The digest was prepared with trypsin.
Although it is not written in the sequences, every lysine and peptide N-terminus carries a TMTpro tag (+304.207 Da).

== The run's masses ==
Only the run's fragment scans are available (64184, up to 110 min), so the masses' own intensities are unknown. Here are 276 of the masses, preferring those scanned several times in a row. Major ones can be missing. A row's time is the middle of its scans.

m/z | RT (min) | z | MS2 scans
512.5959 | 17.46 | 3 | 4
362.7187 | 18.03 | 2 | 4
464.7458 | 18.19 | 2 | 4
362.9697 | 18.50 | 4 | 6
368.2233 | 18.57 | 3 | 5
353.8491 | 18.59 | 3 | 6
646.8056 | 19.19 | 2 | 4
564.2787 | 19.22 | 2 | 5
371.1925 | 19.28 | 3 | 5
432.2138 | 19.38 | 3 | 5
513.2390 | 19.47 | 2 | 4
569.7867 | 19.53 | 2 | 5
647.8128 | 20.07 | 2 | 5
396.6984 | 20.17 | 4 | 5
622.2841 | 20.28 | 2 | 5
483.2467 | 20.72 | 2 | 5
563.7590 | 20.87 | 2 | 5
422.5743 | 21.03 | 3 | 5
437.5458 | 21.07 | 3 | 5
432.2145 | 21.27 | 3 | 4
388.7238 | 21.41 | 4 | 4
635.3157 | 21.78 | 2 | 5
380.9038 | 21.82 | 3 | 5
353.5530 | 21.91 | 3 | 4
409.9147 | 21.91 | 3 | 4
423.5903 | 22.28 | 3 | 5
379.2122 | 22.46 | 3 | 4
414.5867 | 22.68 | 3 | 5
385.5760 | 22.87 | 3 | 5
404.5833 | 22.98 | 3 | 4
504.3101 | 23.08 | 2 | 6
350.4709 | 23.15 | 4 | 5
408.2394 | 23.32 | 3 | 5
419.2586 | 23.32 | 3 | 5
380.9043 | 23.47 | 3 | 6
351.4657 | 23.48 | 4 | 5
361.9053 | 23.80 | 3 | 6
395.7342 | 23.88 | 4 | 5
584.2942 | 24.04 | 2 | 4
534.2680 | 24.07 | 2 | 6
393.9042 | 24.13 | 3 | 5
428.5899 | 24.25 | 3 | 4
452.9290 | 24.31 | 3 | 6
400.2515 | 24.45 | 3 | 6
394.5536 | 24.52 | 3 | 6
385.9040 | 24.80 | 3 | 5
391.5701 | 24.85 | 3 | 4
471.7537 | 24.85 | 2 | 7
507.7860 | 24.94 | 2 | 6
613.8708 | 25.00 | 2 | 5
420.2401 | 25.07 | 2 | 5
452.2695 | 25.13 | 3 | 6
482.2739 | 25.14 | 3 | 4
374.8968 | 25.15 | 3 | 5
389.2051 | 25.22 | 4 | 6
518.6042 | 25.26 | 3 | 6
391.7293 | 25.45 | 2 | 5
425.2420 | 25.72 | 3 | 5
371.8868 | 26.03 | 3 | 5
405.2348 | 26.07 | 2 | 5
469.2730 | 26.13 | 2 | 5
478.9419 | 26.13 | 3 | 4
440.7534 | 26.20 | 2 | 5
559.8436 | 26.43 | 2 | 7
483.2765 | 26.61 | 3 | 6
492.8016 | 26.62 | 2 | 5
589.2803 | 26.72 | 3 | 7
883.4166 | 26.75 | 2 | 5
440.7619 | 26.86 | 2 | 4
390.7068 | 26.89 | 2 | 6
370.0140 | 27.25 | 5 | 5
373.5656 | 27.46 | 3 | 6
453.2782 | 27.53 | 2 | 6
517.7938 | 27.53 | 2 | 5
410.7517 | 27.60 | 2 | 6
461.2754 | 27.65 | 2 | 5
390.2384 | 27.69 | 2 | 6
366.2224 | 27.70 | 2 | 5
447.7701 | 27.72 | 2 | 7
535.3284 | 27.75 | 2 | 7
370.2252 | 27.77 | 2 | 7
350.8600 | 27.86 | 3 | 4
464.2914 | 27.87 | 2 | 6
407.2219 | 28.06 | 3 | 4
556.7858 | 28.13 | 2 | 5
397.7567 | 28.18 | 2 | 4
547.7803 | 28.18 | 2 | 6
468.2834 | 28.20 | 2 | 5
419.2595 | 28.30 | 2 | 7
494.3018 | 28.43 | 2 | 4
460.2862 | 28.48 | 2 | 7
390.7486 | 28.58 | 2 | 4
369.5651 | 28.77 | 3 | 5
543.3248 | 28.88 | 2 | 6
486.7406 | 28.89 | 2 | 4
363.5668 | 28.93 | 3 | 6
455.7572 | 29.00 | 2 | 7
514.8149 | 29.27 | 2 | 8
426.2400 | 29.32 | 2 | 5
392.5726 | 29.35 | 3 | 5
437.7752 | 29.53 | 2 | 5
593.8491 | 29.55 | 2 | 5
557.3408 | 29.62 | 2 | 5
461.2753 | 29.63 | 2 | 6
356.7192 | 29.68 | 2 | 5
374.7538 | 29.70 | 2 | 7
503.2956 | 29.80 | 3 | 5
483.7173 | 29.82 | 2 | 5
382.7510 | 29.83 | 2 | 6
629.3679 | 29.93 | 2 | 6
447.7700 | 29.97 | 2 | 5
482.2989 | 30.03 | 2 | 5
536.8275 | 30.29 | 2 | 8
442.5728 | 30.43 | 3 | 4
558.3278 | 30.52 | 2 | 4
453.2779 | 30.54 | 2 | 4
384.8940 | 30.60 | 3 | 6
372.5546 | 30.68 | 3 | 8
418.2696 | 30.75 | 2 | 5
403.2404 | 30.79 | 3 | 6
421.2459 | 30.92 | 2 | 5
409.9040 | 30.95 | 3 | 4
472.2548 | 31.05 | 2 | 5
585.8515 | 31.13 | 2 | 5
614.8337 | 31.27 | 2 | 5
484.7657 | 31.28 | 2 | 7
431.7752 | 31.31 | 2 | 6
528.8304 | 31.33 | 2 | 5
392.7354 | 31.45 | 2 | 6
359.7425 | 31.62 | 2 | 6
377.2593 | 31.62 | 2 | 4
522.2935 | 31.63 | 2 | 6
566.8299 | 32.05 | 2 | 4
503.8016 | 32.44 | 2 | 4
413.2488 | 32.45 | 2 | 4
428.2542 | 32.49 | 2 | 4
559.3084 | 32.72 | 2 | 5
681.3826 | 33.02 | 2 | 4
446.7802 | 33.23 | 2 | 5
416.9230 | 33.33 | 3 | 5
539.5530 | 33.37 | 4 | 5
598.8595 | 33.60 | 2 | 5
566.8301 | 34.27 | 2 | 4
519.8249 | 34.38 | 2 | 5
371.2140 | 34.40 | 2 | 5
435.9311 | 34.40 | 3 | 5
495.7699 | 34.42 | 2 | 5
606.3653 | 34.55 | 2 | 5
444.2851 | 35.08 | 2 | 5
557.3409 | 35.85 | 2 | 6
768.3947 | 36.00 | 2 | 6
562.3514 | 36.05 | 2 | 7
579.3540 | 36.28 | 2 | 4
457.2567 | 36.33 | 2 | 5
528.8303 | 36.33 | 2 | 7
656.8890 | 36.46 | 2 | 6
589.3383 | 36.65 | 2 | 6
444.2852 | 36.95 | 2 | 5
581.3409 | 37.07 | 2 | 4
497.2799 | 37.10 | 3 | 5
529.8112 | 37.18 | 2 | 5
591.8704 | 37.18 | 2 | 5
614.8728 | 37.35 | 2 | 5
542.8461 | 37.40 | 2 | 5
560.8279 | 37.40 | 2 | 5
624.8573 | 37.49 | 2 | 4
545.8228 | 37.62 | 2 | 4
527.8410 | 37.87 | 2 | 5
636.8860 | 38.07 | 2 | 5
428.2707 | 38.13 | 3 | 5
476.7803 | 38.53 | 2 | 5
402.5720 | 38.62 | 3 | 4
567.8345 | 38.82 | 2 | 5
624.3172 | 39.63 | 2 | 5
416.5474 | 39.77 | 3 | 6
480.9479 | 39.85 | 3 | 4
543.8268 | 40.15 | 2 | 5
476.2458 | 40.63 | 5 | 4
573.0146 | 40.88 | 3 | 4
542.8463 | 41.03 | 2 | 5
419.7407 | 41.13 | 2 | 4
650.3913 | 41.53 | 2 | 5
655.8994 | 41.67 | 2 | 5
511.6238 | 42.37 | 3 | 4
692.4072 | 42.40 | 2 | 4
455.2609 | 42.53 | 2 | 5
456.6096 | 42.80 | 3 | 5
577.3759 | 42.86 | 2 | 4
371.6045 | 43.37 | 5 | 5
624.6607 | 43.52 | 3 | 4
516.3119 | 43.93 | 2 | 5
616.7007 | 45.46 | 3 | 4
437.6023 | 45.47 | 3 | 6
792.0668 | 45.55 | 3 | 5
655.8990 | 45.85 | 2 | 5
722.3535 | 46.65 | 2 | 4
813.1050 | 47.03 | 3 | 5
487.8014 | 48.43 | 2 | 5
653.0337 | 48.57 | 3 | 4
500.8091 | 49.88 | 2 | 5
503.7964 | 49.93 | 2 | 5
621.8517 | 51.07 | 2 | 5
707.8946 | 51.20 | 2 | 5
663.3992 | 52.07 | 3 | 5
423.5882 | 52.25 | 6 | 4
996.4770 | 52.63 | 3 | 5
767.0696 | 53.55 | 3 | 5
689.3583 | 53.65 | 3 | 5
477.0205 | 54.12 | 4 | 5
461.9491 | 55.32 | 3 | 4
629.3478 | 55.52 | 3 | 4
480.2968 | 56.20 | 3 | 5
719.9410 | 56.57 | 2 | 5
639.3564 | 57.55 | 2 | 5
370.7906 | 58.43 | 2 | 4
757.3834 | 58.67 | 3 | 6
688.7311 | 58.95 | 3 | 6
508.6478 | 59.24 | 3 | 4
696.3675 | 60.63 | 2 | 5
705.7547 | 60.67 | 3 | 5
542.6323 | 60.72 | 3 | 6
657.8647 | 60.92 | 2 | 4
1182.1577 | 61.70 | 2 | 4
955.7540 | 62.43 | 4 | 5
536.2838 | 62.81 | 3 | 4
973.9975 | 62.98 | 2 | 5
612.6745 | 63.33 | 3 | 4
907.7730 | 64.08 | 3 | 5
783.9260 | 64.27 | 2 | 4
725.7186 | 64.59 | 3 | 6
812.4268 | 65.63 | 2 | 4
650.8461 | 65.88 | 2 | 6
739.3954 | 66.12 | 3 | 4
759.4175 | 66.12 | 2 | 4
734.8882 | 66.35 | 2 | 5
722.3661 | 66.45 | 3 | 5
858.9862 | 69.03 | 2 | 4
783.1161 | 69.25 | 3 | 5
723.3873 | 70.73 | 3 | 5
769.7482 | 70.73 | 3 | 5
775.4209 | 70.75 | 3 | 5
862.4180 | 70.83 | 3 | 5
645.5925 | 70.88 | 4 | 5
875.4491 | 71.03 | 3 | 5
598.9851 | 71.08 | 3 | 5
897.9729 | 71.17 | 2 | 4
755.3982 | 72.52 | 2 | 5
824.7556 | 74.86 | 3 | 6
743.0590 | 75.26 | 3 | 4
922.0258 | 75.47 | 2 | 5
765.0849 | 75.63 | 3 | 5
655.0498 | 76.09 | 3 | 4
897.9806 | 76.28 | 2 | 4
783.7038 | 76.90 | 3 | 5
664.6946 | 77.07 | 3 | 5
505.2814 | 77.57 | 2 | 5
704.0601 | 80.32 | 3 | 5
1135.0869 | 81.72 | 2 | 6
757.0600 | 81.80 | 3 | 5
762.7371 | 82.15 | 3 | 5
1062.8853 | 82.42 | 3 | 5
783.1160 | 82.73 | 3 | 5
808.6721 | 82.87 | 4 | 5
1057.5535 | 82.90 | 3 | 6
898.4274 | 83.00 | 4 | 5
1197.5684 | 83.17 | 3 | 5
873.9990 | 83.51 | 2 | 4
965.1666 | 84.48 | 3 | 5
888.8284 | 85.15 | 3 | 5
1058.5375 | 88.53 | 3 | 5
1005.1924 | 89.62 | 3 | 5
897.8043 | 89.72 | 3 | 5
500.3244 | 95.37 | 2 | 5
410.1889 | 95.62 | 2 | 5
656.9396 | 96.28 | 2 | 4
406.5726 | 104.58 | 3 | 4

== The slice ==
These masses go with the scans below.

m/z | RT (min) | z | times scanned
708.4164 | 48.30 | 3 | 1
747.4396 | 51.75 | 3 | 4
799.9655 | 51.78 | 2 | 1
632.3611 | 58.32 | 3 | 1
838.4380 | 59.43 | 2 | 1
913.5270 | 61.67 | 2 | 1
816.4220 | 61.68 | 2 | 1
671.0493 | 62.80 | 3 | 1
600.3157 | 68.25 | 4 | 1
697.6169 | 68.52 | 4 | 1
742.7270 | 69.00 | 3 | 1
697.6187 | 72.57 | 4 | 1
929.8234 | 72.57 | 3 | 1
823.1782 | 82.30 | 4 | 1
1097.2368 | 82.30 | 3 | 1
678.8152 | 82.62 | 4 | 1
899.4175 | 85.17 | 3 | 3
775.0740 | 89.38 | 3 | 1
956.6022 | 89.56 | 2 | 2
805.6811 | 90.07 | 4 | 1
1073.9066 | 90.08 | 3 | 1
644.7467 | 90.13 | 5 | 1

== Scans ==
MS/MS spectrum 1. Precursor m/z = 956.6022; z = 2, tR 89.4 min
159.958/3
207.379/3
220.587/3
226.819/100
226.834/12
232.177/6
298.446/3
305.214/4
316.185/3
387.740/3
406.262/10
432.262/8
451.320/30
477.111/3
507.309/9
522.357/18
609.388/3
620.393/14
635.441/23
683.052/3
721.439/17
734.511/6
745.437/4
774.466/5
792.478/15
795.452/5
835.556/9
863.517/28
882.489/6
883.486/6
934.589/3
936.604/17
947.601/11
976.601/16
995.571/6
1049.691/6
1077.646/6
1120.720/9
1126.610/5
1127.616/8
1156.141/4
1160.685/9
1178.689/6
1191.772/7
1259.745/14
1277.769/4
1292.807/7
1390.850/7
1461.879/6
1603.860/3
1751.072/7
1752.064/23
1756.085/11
Sequence: TTLTAAITTVLAK (99%)
What each peak is: 305.21 [cleaved tag] | 316.19 [internal TLT] | 406.26 [b1] | 451.32 [y1] | 507.31 [b2] | 522.36 [y2] | 620.39 [b3] | 635.44 [y3] | 721.44 [b4] | 734.51 [y4] | 774.47 [b5-H2O] | 792.48 [b5] | 835.56 [y5] | 863.52 [b6] | 936.60 [y6] | 947.60 [precursor-H2O++] | 976.60 [b7] | 1049.69 [y7] | 1077.65 [b8] | 1120.72 [y8] | 1160.69 [b9-H2O] | 1178.69 [b9] | 1191.77 [y9] | 1259.75 [b10-H2O] | 1277.77 [b10] | 1292.81 [y10] | 1390.85 [b11] | 1461.88 [b12]

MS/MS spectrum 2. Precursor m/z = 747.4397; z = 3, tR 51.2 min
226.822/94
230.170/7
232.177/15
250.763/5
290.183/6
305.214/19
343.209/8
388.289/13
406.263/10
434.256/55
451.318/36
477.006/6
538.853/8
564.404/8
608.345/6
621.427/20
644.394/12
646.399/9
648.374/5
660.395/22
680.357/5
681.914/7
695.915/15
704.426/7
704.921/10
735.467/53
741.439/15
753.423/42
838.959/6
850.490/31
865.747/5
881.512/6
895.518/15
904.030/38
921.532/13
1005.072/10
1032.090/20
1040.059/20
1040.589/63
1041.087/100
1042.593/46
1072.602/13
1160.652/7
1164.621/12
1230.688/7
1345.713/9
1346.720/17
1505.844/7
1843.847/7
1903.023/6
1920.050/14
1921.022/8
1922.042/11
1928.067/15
Sequence: EPIKNEAN[Deamidated]NGLK (99%)
What each peak is: 305.21 [cleaved tag] | 406.26 [a1] | 434.26 [b1] | 451.32 [y1] | 538.85 [b4++] | 564.40 [y2] | 621.43 [y3] | 644.39 [b3] | 660.40 [b6++] | 695.92 [b7++] | 735.47 [y4] | 741.44 [precursor-H2O+++] | 753.42 [b8++] | 838.96 [b10++] | 850.49 [y5] | 904.03 [y11++] | 921.53 [y6] | 1164.62 [y8] | 1505.84 [b8]

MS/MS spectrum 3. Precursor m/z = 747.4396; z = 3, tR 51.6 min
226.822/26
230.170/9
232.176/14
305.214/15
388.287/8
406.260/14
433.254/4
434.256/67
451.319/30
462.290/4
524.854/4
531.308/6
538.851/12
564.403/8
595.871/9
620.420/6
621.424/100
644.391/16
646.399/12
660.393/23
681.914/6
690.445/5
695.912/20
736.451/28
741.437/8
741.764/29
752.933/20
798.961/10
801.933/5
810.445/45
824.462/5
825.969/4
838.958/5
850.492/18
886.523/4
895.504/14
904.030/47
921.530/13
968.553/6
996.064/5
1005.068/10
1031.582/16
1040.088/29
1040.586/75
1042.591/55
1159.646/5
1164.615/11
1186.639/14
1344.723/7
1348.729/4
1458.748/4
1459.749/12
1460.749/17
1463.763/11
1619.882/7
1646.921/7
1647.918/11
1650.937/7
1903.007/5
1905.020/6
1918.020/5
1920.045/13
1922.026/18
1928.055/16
The same precursor as scan 2 and at about the same time. A modification may sit on another residue here, which would move the fragments between the two sites. Recurring here: that scan's b10++, y1, y2, y3, y5, y6, y8 and y11++.
Sequence: EPIKNEANN[Deamidated]GLK (99%)
What each peak is: 305.21 [cleaved tag] | 406.26 [a1] | 434.26 [b1] | 451.32 [y1] | 531.31 [b2] | 538.85 [b4++] | 564.40 [y2] | 595.87 [b5++] | 621.42 [y3] | 644.39 [b3] | 660.39 [b6++] | 695.91 [b7++] | 736.45 [y4] | 741.44 [precursor-H2O+++] | 741.76 [precursor-NH3+++] | 752.93 [b8++] | 798.96 [y9++] | 801.93 [b9-NH3++] | 810.45 [b9++] | 838.96 [b10++] | 850.49 [y5] | 895.50 [b11++] | 904.03 [y11++] | 921.53 [y6] | 1164.62 [y8] | 1619.88 [b9]

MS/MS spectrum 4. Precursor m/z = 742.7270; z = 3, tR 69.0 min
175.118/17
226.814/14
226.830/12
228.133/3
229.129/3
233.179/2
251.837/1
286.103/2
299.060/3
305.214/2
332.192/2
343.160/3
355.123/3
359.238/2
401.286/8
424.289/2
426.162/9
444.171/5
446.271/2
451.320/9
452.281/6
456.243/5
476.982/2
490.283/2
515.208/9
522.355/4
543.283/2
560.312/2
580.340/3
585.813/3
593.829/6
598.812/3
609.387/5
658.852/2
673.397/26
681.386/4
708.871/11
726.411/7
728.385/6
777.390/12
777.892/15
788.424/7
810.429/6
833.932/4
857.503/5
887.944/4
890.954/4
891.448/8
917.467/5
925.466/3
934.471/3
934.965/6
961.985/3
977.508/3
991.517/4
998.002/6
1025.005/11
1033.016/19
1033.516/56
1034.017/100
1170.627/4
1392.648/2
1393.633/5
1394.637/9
Sequence: FAGTETERLEDLNSLAR (99%)
What each peak is: 175.12 [y1] | 229.13 [y2-NH3] | 305.21 [cleaved tag] | 343.16 [internal DLN] | 359.24 [y3] | 424.29 [a1] | 446.27 [y4] | 452.28 [b1] | 543.28 [y5-NH3] | 560.31 [y5] | 580.34 [b3] | 593.83 [y10++] | 598.81 [b8++] | 673.40 [y6] | 681.39 [b4] | 708.87 [y12++] | 777.39 [b11++] | 777.89 [b11++ isotope] | 788.42 [y7] | 810.43 [b5] | 833.93 [b12++] | 887.94 [y16++] | 890.95 [b13++] | 891.45 [b13++ isotope] | 917.47 [y8] | 925.47 [b14-H2O++] | 934.47 [b14++] | 934.97 [b14++ isotope]

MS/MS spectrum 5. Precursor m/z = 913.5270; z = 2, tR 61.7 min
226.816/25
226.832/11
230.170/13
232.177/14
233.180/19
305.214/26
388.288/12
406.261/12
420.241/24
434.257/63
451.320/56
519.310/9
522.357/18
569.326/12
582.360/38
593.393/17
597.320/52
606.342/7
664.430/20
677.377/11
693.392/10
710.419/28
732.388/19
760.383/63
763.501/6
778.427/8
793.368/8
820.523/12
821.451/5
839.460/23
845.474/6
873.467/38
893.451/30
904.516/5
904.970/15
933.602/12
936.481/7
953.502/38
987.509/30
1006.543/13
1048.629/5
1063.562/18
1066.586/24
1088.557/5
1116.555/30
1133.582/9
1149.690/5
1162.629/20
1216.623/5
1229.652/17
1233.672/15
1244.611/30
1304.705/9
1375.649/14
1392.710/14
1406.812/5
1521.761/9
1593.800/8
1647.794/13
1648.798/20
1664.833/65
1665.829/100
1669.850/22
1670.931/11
Sequence: DVSATDLGVAAAK (99%)
What each peak is: 305.21 [cleaved tag] | 420.24 [b1] | 451.32 [y1] | 519.31 [b2] | 522.36 [y2] | 593.39 [y3] | 606.34 [b3] | 664.43 [y4] | 677.38 [b4] | 763.50 [y5] | 778.43 [b5] | 820.52 [y6] | 893.45 [b6] | 904.52 [precursor-H2O++] | 933.60 [y7] | 1006.54 [b7] | 1048.63 [y8] | 1063.56 [b8] | 1149.69 [y9] | 1162.63 [b9] | 1233.67 [b10] | 1304.71 [b11] | 1406.81 [y12]
Looks chimeric with: EYYLNEQMK, 2+, precursor 913.49. Ions: 582.36 [y2] | 597.32 [b2] | 710.42 [y3] | 760.38 [b3] | 839.46 [y4] | 873.47 [b4] | 953.50 [y5] | 987.51 [b5] | 1066.59 [y6] | 1116.56 [b6] | 1229.65 [y7] | 1244.61 [b7] | 1375.65 [b8] | 1392.71 [y8]

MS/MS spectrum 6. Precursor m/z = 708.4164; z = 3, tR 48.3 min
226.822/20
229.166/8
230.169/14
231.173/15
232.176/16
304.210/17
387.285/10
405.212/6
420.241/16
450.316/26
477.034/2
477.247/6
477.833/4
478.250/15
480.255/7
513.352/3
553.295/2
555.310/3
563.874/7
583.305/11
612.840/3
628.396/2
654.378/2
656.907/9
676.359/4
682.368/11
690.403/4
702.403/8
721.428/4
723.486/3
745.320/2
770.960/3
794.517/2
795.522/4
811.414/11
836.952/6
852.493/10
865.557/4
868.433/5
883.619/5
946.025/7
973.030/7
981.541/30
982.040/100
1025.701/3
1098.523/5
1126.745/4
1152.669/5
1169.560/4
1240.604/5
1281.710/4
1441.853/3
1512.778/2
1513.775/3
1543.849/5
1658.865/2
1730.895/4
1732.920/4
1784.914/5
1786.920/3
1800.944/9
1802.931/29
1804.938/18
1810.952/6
Sequence: DYVEGETAAKK (90%)
What each peak is: 420.24 [b1] | 477.83 [y3++] | 513.35 [y4++] | 555.31 [a2] | 563.87 [y5++] | 583.31 [b2] | 628.40 [y6++] | 654.38 [a3] | 656.91 [y7++] | 682.37 [b3] | 702.40 [precursor-H2O+++] | 721.43 [y8++] | 770.96 [y9++] | 811.41 [b4] | 836.95 [b10++] | 852.49 [y10++] | 868.43 [b5] | 883.62 [y2] | 1025.70 [y4] | 1098.52 [b7] | 1126.75 [y5] | 1169.56 [b8] | 1240.60 [b9] | 1441.85 [y8]

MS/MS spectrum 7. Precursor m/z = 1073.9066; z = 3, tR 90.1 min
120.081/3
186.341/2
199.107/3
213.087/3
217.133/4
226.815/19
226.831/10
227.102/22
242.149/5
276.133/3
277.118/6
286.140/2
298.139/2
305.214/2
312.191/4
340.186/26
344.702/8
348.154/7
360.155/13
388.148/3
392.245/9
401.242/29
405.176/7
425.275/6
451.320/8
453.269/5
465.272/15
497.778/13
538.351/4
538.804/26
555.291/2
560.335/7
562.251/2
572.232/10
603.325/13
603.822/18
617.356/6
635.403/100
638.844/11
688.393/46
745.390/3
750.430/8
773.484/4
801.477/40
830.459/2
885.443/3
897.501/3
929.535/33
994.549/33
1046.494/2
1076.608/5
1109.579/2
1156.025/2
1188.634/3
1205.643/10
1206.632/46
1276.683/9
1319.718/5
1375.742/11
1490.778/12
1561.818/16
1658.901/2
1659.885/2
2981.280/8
Sequence: SPAGAIQFEAVDAPEIIPDPFDPSK (99%)
What each peak is: 120.08 [imm F] | 199.11 [internal PE-CO] | 213.09 [internal PD] | 227.10 [internal PE] | 242.15 [internal IQ] | 276.13 [internal QF] | 277.12 [internal FE] | 286.14 [internal AVD] | 298.14 [internal APE] | 305.21 [cleaved tag] | 340.19 [internal PEI] | 348.15 [internal FEA] | 360.16 [internal DPF] | 392.25 [b1] | 405.18 [internal QFE] | 451.32 [y1] | 453.27 [internal PEII] | 497.78 [y6++] | 538.35 [y2] | 555.29 [y7++] | 560.34 [b3] | 572.23 [internal PDPFD] | 603.82 [y8++] | 617.36 [b4] | 635.40 [y3] | 688.39 [b5] | 750.43 [y4] | 773.48 [a6] | 801.48 [b6] | 897.50 [y5] | 929.54 [b7] | 994.55 [y6] | 1076.61 [b8] | 1109.58 [y7] | 1205.64 [b9] | 1206.63 [y8] | 1276.68 [b10] | 1319.72 [y9] | 1375.74 [b11] | 1490.78 [b12] | 1561.82 [b13]

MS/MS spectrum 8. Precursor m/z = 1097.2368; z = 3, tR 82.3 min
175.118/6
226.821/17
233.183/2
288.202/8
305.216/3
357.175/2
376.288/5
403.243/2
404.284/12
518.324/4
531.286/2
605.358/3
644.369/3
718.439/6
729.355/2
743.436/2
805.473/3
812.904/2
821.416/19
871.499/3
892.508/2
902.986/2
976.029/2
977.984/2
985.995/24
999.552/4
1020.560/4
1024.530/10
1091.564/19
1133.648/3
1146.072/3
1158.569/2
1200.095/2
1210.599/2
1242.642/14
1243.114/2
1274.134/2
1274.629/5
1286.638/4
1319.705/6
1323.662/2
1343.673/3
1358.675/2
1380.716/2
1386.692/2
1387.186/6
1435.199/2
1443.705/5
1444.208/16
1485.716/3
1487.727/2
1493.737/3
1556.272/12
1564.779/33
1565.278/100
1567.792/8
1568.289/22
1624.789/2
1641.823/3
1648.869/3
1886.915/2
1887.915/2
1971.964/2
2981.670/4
Sequence: VNSLSSQIADLTDRQDNEQQVLNELR (99%)
What each peak is: 175.12 [y1] | 288.20 [y2] | 305.22 [cleaved tag] | 357.18 [internal LNE] | 376.29 [a1] | 404.28 [b1] | 518.32 [b2] | 531.29 [y4] | 605.36 [b3] | 644.37 [y5] | 718.44 [b4] | 743.44 [y6] | 805.47 [b5] | 812.90 [y13-NH3++] | 821.42 [y13++] | 871.50 [y7] | 892.51 [b6] | 902.99 [b14++] | 986.00 [y16++] | 999.55 [y8] | 1020.56 [b7] | 1024.53 [b16++] | 1091.56 [precursor-NH3+++] | 1133.65 [b8] | 1146.07 [b18++] | 1242.64 [y10] | 1243.11 [y21++] | 1274.13 [b20++] | 1274.63 [b20++ isotope] | 1286.64 [y22++] | 1319.71 [b10] | 1323.66 [b21++] | 1386.69 [y24++] | 1435.20 [y25-NH3++] | 1443.71 [y25++] | 1444.21 [y25++ isotope] | 1485.72 [y12] | 1624.79 [y13-NH3] | 1641.82 [y13] | 1648.87 [b13]

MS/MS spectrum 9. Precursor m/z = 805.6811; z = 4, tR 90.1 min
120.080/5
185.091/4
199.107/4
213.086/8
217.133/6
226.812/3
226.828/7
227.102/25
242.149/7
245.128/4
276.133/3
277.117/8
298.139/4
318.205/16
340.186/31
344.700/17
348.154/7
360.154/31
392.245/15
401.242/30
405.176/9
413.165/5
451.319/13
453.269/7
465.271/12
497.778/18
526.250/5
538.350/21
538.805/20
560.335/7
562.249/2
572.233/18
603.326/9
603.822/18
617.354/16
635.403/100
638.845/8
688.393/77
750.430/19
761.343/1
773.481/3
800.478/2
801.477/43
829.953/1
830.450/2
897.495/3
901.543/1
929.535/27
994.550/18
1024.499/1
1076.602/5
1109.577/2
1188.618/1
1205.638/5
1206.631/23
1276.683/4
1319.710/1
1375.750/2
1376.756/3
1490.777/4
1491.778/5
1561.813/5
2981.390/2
The same neutral mass as scan 7, at another charge and at about the same time. Recurring here: scan 7's y4, y5, y6, y6++, y7, y8, y8++ and y9.
Sequence: SPAGAIQFEAVDAPEIIPDPFDPSK (99%)
What each peak is: 120.08 [imm F] | 185.09 [internal PS] | 199.11 [internal PE-CO] | 213.09 [internal PD] | 217.13 [internal PF-CO] | 227.10 [internal PE] | 242.15 [internal IQ] | 245.13 [internal PF] | 276.13 [internal QF] | 277.12 [internal FE] | 298.14 [internal APE] | 318.21 [y3++] | 340.19 [internal PEI] | 348.15 [internal FEA] | 360.15 [internal DPF] | 392.25 [b1] | 405.18 [internal QFE] | 413.17 [internal DAPE] | 451.32 [y1] | 453.27 [internal PEII] | 497.78 [y6++] | 538.35 [y2] | 560.34 [b3] | 572.23 [internal PDPFD] | 603.82 [y8++] | 617.35 [b4] | 635.40 [y3] | 688.39 [b5] | 750.43 [y4] | 773.48 [a6] | 801.48 [b6] | 829.95 [y12++] | 830.45 [y12++ isotope] | 897.50 [y5] | 901.54 [a7] | 929.54 [b7] | 994.55 [y6] | 1076.60 [b8] | 1109.58 [y7] | 1188.62 [b9-NH3] | 1205.64 [b9] | 1206.63 [y8] | 1276.68 [b10] | 1319.71 [y9] | 1375.75 [b11] | 1376.76 [b11 isotope] | 1490.78 [b12] | 1491.78 [b12 isotope] | 1561.81 [b13]

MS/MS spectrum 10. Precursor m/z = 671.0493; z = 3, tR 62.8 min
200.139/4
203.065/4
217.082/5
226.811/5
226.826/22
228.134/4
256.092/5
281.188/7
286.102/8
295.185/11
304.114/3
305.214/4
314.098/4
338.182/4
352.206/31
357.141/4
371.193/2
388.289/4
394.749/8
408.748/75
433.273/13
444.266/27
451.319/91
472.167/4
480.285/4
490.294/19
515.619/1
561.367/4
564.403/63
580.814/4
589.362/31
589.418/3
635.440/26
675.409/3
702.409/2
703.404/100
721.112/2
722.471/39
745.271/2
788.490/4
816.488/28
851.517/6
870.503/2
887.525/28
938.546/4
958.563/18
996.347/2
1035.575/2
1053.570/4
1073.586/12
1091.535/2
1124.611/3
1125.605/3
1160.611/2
Sequence: QGVNLAADSESALK (99%)
What each peak is: 200.14 [internal NL-CO] | 203.07 [internal DS] | 217.08 [internal SE] | 228.13 [internal NL] | 286.10 [internal SES-H2O] | 304.11 [internal SES] | 305.21 [cleaved tag] | 371.19 [internal LAAD] | 433.27 [b1] | 451.32 [y1] | 490.29 [b2] | 561.37 [a3] | 564.40 [y2] | 589.36 [b3] | 635.44 [y3] | 675.41 [a4] | 703.40 [b4] | 722.47 [y4] | 788.49 [a5] | 816.49 [b5] | 851.52 [y5] | 870.50 [b6-NH3] | 887.53 [b6] | 938.55 [y6] | 958.56 [b7] | 1053.57 [y7] | 1073.59 [b8] | 1124.61 [y8] | 1125.61 [y8 isotope] | 1160.61 [b9]

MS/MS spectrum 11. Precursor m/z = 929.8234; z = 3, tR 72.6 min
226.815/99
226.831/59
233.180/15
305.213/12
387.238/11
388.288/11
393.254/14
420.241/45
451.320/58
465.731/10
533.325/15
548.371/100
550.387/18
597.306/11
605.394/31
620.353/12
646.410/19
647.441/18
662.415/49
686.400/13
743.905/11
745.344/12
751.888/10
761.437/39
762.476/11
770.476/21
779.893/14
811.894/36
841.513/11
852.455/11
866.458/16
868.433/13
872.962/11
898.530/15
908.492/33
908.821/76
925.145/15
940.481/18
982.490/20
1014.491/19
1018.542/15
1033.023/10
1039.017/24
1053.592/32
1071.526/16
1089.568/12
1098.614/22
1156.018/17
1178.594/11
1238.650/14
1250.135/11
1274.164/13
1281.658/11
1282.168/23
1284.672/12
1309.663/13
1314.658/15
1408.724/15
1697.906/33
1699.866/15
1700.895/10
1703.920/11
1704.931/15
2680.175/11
Sequence: DAYGEVKDNMFM[Oxidation]DVPK (85%); else DAYGEVKDNM[Oxidation]FMDVPK (10%)
What each peak is for the first candidate: 305.21 [cleaved tag] | 420.24 [b1] | 451.32 [y1] | 548.37 [y2] | 647.44 [y3] | 686.40 [b7++] | 743.91 [b8++] | 762.48 [y4] | 866.46 [b10++] | 908.49 [precursor-CH4SO+++] | 908.82 [precursor-CH4SO+++ isotope]
Looks chimeric with: DLLDEAGAGYVK, 2+, precursor 930.02. Ions: 533.33 [b2] | 550.39 [y2] | 646.41 [b3] | 761.44 [b4] | 770.48 [y4] | 841.51 [y5] | 898.53 [y6] | 1018.54 [b7] | 1089.57 [b8] | 1098.61 [y8] | 1309.66 [b10] | 1408.72 [b11]

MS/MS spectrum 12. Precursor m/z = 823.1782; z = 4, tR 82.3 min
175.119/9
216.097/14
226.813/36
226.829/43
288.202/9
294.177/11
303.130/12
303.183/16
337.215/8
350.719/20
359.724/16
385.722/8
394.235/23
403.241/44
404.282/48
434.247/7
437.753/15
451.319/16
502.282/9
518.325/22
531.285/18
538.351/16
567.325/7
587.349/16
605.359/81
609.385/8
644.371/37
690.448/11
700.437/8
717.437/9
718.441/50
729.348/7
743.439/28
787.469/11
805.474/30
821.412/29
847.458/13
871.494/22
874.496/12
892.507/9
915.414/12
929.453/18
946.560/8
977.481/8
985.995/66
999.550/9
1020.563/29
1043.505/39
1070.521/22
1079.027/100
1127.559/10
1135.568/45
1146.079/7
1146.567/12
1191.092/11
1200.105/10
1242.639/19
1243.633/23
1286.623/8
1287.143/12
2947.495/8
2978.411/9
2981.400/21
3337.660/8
The same neutral mass as scan 8, at another charge and at about the same time. Shared peaks include scan 8's y5, y6, y7, y8, y10, y13++, y16++ and y22++.
Sequence: VNSLSSQIADLTDRQDNEQQVLNELR (99%)
What each peak is: 175.12 [y1] | 216.10 [internal SQ] | 288.20 [y2] | 303.13 [internal SSQ] | 404.28 [b1] | 518.33 [b2] | 531.29 [y4] | 587.35 [b3-H2O] | 605.36 [b3] | 644.37 [y5] | 690.45 [a4] | 700.44 [b4-H2O] | 718.44 [b4] | 743.44 [y6] | 787.47 [b5-H2O] | 805.47 [b5] | 821.41 [y13++] | 871.49 [y7] | 874.50 [b6-H2O] | 892.51 [b6] | 929.45 [y15++] | 977.48 [y16-NH3++] | 986.00 [y16++] | 999.55 [y8] | 1020.56 [b7] | 1043.51 [y17++] | 1070.52 [y18-NH3++] | 1079.03 [y18++] | 1135.57 [y19++] | 1146.08 [b18++] | 1191.09 [y20-NH3++] | 1242.64 [y10] | 1243.63 [y10 isotope] | 1286.62 [y22++]

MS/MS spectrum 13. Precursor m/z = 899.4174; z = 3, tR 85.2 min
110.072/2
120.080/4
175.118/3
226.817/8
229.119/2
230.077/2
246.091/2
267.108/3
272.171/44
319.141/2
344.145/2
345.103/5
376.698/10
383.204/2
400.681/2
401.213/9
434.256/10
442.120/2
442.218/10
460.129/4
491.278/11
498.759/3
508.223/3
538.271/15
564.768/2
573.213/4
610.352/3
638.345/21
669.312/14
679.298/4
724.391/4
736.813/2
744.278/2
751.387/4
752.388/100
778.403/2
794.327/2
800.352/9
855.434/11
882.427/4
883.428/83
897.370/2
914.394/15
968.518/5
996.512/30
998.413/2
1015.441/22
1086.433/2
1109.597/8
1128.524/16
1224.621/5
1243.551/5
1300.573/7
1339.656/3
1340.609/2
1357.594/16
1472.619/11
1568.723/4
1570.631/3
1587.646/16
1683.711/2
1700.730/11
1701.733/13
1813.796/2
Sequence: EGFNMILDDGGDLTNMMHEPR (99%)
What each peak is: 110.07 [imm H] | 120.08 [imm F] | 175.12 [y1] | 229.12 [internal LD] | 230.08 [internal DGG] | 246.09 [internal NM] | 267.11 [internal HE] | 272.17 [y2] | 319.14 [internal GFN] | 344.15 [internal LDD] | 345.10 [internal DDGG] | 383.20 [y3-H2O] | 400.68 [y6++] | 401.21 [y3] | 434.26 [b1] | 491.28 [b2] | 508.22 [y8++] | 538.27 [y4] | 564.77 [y9++] | 610.35 [a3] | 638.35 [b3] | 669.31 [y5] | 679.30 [y12++] | 724.39 [a4] | 736.81 [y13++] | 752.39 [b4] | 794.33 [y14++] | 800.35 [y6] | 855.43 [a5] | 883.43 [b5] | 897.37 [y7-NH3] | 914.39 [y7] | 968.52 [a6] | 996.51 [b6] | 998.41 [y8-NH3] | 1015.44 [y8] | 1109.60 [b7] | 1128.52 [y9] | 1224.62 [b8] | 1243.55 [y10] | 1300.57 [y11] | 1339.66 [b9] | 1357.59 [y12] | 1472.62 [y13] | 1568.72 [b12] | 1570.63 [y14-NH3] | 1587.65 [y14] | 1683.71 [y15-NH3] | 1700.73 [y15] | 1701.73 [y15 isotope]

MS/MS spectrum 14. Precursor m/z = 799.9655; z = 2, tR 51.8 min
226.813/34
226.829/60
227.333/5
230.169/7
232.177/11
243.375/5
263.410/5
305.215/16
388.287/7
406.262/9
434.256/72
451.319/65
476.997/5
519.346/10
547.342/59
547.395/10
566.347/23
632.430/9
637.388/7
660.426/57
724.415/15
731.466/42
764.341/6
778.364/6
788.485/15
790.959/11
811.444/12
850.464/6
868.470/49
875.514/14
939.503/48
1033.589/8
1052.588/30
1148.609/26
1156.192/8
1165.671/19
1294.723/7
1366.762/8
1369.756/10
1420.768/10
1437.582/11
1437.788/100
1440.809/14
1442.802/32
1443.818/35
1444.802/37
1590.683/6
Sequence: EIIAGSSADK (99%)
What each peak is: 305.22 [cleaved tag] | 406.26 [a1] | 434.26 [b1] | 451.32 [y1] | 519.35 [a2] | 547.34 [b2] | 566.35 [y2] | 632.43 [a3] | 637.39 [y3] | 660.43 [b3] | 724.42 [y4] | 731.47 [b4] | 788.49 [b5] | 790.96 [precursor-H2O++] | 811.44 [y5] | 850.46 [y6-H2O] | 868.47 [y6] | 875.51 [b6] | 939.50 [y7] | 1033.59 [b8] | 1052.59 [y8] | 1148.61 [b9] | 1165.67 [y9]

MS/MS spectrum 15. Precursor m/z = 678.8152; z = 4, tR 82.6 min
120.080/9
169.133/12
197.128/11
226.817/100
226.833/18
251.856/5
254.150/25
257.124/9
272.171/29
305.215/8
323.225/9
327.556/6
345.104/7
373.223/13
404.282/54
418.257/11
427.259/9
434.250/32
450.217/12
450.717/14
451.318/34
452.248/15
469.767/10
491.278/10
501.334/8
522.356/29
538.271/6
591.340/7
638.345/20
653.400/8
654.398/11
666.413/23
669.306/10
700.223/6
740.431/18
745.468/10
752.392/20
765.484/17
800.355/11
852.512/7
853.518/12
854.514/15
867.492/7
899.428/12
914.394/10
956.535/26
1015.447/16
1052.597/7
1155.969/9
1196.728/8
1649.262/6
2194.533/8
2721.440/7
Against scan 13, this peptide measures about 16.00 Da heavier. Shared peaks include scan 13's b3, b4, y2, y4, y5, y6, y7 and y8. Shifted by that mass: scan 13's b5 to 899.43.
Sequence: EGFNM[Oxidation]ILDDGGDLTNMMHEPR (99%)
What each peak is: 120.08 [imm F] | 272.17 [y2] | 305.22 [cleaved tag] | 345.10 [internal DDGG] | 434.25 [b1] | 491.28 [b2] | 538.27 [y4] | 638.35 [b3] | 669.31 [y5] | 752.39 [b4] | 800.36 [y6] | 899.43 [b5] | 914.39 [y7] | 1015.45 [y8]

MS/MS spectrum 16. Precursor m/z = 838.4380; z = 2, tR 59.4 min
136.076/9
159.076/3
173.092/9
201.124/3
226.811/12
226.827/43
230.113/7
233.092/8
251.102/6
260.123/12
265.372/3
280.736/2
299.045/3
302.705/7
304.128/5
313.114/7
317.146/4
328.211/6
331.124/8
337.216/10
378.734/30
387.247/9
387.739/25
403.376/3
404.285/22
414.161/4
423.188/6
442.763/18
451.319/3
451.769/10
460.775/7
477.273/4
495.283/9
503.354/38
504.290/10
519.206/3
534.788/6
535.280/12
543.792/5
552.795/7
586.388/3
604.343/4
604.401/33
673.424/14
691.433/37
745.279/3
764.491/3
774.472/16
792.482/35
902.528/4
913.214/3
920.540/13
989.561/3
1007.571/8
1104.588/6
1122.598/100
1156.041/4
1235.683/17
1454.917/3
Sequence: VVTSTQSDIYSAT (75%); else VVTSTQSDLYSAT (25%)
What each peak is for the first candidate: 136.08 [imm Y] | 159.08 [internal SA] | 173.09 [y2-H2O] | 201.12 [internal VT] | 230.11 [internal TQ] | 233.09 [internal YS-H2O] | 251.10 [internal YS] | 260.12 [y3-H2O] | 313.11 [internal QSD-H2O] | 317.15 [internal STQ] | 331.12 [internal QSD] | 404.29 [b1] | 423.19 [y4-H2O] | 503.35 [b2] | 586.39 [b3-H2O] | 604.40 [b3] | 673.42 [b4-H2O] | 691.43 [b4] | 764.49 [a5] | 774.47 [b5-H2O] | 792.48 [b5] | 902.53 [b6-H2O] | 920.54 [b6] | 989.56 [b7-H2O] | 1007.57 [b7] | 1104.59 [b8-H2O] | 1122.60 [b8] | 1235.68 [b9]

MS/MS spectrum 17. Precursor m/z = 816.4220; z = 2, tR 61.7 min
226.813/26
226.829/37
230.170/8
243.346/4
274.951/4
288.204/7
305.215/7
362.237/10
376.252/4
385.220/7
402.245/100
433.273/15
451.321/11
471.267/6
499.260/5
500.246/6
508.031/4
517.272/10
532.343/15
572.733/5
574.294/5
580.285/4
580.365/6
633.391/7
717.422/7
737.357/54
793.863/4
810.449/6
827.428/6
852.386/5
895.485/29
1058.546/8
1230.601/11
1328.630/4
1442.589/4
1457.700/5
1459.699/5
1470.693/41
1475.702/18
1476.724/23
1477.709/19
Sequence: GAVTFDYGN[Deamidated]NLR (99%)
What each peak is: 288.20 [y2] | 305.22 [cleaved tag] | 362.24 [b1] | 385.22 [y3-NH3] | 402.25 [y3] | 433.27 [b2] | 499.26 [y4-H2O] | 500.25 [y4-NH3] | 517.27 [y4] | 532.34 [b3] | 574.29 [y5] | 633.39 [b4] | 737.36 [y6] | 852.39 [y7] | 895.49 [b6] | 1058.55 [b7] | 1230.60 [b9]

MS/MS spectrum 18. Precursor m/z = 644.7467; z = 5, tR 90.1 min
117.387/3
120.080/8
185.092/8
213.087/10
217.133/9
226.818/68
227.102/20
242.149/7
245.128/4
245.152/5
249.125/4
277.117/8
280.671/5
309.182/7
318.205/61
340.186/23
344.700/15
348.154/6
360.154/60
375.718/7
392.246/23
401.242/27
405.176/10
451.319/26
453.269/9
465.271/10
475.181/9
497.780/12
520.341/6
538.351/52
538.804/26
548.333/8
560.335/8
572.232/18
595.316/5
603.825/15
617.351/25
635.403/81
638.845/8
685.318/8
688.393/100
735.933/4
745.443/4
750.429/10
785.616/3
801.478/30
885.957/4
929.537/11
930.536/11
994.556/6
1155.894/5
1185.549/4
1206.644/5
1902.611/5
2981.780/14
Same neutral mass as scan 7, at another charge and at about the same time. Shared peaks include that scan's b7, y1, y2, y3, y4, y6, y6++ and y8++.
Sequence: SPAGAIQFEAVDAPEIIPDPFDPSK (99%)
What each peak is: 120.08 [imm F] | 185.09 [internal PS] | 213.09 [internal PD] | 217.13 [internal PF-CO] | 227.10 [internal PE] | 242.15 [internal IQ] | 245.13 [internal PF] | 249.13 [internal FE-CO] | 277.12 [internal FE] | 318.21 [y3++] | 340.19 [internal PEI] | 348.15 [internal FEA] | 360.15 [internal DPF] | 375.72 [y4++] | 392.25 [b1] | 405.18 [internal QFE] | 451.32 [y1] | 453.27 [internal PEII] | 475.18 [internal DPFD] | 497.78 [y6++] | 520.34 [y2-H2O] | 538.35 [y2] | 560.34 [b3] | 572.23 [internal PDPFD] | 603.83 [y8++] | 617.35 [b4] | 635.40 [y3] | 688.39 [b5] | 750.43 [y4] | 801.48 [b6] | 929.54 [b7] | 930.54 [b7 isotope] | 994.56 [y6]

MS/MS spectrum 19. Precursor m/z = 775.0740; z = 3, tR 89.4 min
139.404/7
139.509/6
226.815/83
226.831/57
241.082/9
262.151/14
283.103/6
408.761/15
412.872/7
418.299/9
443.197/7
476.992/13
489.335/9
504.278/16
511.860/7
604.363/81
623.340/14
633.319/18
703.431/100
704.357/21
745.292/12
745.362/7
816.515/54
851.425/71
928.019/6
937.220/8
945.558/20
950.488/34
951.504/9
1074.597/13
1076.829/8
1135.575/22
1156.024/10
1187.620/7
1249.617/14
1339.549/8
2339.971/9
Sequence: LADVIEENGQVFAELESR (99%)
What each peak is: 262.15 [y2] | 418.30 [b1] | 489.34 [b2] | 504.28 [y4] | 604.36 [b3] | 633.32 [y5] | 703.43 [b4] | 704.36 [y6] | 816.52 [b5] | 851.43 [y7] | 945.56 [b6] | 950.49 [y8] | 1074.60 [b7] | 1135.58 [y10] | 1249.62 [y11]

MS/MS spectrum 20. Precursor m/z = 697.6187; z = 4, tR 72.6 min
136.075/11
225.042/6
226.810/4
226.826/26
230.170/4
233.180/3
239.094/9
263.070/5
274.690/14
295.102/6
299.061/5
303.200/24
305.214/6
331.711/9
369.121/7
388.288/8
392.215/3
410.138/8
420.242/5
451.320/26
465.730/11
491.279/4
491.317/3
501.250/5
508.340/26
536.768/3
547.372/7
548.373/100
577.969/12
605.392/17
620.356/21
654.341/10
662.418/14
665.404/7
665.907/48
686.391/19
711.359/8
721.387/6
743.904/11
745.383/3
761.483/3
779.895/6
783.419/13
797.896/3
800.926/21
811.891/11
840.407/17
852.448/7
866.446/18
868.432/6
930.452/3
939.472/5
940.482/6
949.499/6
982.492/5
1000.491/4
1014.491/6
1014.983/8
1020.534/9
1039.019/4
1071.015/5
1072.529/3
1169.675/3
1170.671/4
Same neutral mass as scan 11, in a different charge state and at about the same time. Recurring here: scan 11's b1, b7++, b8++, b10++, y1 and y2.
Sequence: DAYGEVKDNMFM[Oxidation]DVPK (95%)
What each peak is: 136.08 [imm Y] | 274.69 [y2++] | 305.21 [cleaved tag] | 410.14 [internal FM[Oxidation]D] | 420.24 [b1] | 451.32 [y1] | 491.28 [b2] | 548.37 [y2] | 654.34 [b3] | 686.39 [b7++] | 711.36 [b4] | 743.90 [b8++] | 800.93 [b9++] | 840.41 [b5] | 866.45 [b10++] | 939.47 [b6] | 1071.02 [b13++]

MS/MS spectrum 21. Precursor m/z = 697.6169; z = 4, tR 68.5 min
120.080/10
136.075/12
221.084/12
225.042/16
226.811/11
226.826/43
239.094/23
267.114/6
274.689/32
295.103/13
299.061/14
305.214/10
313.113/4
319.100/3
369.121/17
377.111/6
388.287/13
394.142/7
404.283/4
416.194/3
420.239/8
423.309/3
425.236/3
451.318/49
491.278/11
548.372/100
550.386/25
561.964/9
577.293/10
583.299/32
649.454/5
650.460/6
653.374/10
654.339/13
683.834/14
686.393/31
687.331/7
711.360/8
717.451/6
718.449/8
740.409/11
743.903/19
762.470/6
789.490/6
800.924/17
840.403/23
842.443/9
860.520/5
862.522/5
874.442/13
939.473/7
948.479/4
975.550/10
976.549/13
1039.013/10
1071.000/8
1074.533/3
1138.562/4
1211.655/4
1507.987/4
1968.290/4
The same precursor as scan 20, but 4 min earlier. A modification may sit on another residue here, which would move the fragments between the two sites. Shared peaks include that scan's b6, b7++, b8++, b9++, b13++, y1, y2 and y2++.
Sequence: DAYGEVKDNM[Oxidation]FMDVPK (90%); else DAYGEVKDNMFM[Oxidation]DVPK (10%)
What each peak is for the first candidate: 120.08 [imm F] | 136.08 [imm Y] | 274.69 [y2++] | 305.21 [cleaved tag] | 377.11 [internal DNM[Oxidation]] | 394.14 [internal FMD] | 420.24 [b1] | 451.32 [y1] | 491.28 [b2] | 548.37 [y2] | 654.34 [b3] | 686.39 [b7++] | 711.36 [b4] | 743.90 [b8++] | 762.47 [y4] | 800.92 [b9++] | 840.40 [b5] | 874.44 [b10++] | 939.47 [b6] | 1071.00 [b13++]

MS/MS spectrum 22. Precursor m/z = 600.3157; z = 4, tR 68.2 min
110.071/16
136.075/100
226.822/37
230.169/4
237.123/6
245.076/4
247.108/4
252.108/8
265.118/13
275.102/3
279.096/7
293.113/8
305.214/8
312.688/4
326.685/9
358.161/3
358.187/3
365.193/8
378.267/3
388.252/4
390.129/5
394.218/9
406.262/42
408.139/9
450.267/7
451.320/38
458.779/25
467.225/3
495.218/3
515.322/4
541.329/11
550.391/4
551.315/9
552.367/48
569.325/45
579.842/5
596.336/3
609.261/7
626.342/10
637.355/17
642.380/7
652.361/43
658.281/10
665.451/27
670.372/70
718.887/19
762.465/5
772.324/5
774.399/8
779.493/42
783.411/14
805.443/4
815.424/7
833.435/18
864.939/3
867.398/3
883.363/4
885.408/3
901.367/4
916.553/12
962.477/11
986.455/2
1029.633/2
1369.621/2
Sequence: TYTYEYDELHNLTK (99%)
What each peak is: 110.07 [imm H] | 136.08 [imm Y] | 237.12 [internal YT-CO] | 245.08 [internal DE] | 247.11 [internal YT-H2O] | 252.11 [internal HN] | 265.12 [internal YT] | 275.10 [internal YE-H2O] | 279.10 [internal YD] | 293.11 [internal YE] | 305.21 [cleaved tag] | 358.16 [internal DEL] | 365.19 [internal LHN] | 378.27 [a1] | 390.13 [internal EYD-H2O] | 406.26 [b1] | 408.14 [internal EYD] | 450.27 [y5-NH3++] | 451.32 [y1] | 458.78 [y5++] | 495.22 [internal DELH] | 515.32 [y6++] | 541.33 [a2] | 551.32 [b2-H2O] | 552.37 [y2] | 569.33 [b2] | 579.84 [y7++] | 637.36 [y8++] | 642.38 [a3] | 652.36 [b3-H2O] | 665.45 [y3] | 670.37 [b3] | 718.89 [y9++] | 762.47 [y4-NH3] | 774.40 [y10-H2O++] | 779.49 [y4] | 783.41 [y10++] | 805.44 [a4] | 815.42 [b4-H2O] | 833.44 [b4] | 864.94 [y11++] | 867.40 [b11++] | 916.55 [y5] | 962.48 [b5] | 1029.63 [y6] | 1369.62 [b8]

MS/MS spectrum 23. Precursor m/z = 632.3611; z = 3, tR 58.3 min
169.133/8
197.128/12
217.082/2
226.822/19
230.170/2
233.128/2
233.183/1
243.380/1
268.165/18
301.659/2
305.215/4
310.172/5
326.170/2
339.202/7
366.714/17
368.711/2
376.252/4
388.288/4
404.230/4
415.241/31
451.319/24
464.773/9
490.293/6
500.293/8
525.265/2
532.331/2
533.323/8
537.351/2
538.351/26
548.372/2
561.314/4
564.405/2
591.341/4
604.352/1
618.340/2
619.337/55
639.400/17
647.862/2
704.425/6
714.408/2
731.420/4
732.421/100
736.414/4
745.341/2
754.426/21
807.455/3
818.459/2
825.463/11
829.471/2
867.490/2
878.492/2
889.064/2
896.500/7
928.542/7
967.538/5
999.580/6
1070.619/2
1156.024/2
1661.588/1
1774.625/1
Sequence: TQTPPVATTENK (55%); else TQTPPAVTTENK (15%); else something unlisted (30%)
What each peak is for the first candidate: 268.17 [internal PVA] | 305.22 [cleaved tag] | 451.32 [y1] | 618.34 [b3-NH3] | 704.43 [a4] | 714.41 [b4-H2O] | 732.42 [b4] | 736.41 [y11-H2O++] | 829.47 [b5] | 878.49 [y5-H2O] | 896.50 [y5] | 928.54 [b6] | 967.54 [y6] | 999.58 [b7]

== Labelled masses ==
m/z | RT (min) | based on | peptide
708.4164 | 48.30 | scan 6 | DYVEGETAAKK
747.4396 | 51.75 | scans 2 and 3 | EPIKNEANN[Deamidated]GLK
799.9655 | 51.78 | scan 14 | EIIAGSSADK
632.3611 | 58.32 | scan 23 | TQTPPVATTENK (uncertain)
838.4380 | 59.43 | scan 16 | VVTSTQSDIYSAT (I or L uncertain)
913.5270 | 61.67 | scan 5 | DVSATDLGVAAAK
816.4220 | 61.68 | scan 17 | GAVTFDYGN[Deamidated]NLR
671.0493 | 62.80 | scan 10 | QGVNLAADSESALK
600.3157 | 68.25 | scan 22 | TYTYEYDELHNLTK
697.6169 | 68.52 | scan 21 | DAYGEVKDNM[Oxidation]FMDVPK (site uncertain)
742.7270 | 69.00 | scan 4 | FAGTETERLEDLNSLAR
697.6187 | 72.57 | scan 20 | DAYGEVKDNMFM[Oxidation]DVPK
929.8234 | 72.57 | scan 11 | DAYGEVKDNMFM[Oxidation]DVPK (site uncertain)
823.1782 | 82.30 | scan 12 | VNSLSSQIADLTDRQDNEQQVLNELR
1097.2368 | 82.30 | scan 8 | VNSLSSQIADLTDRQDNEQQVLNELR
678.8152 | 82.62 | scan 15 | EGFNM[Oxidation]ILDDGGDLTNMMHEPR
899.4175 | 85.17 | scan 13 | EGFNMILDDGGDLTNMMHEPR
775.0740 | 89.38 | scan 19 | LADVIEENGQVFAELESR
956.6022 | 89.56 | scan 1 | TTLTAAITTVLAK
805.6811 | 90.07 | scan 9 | SPAGAIQFEAVDAPEIIPDPFDPSK
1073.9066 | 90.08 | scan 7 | SPAGAIQFEAVDAPEIIPDPFDPSK
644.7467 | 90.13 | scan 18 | SPAGAIQFEAVDAPEIIPDPFDPSK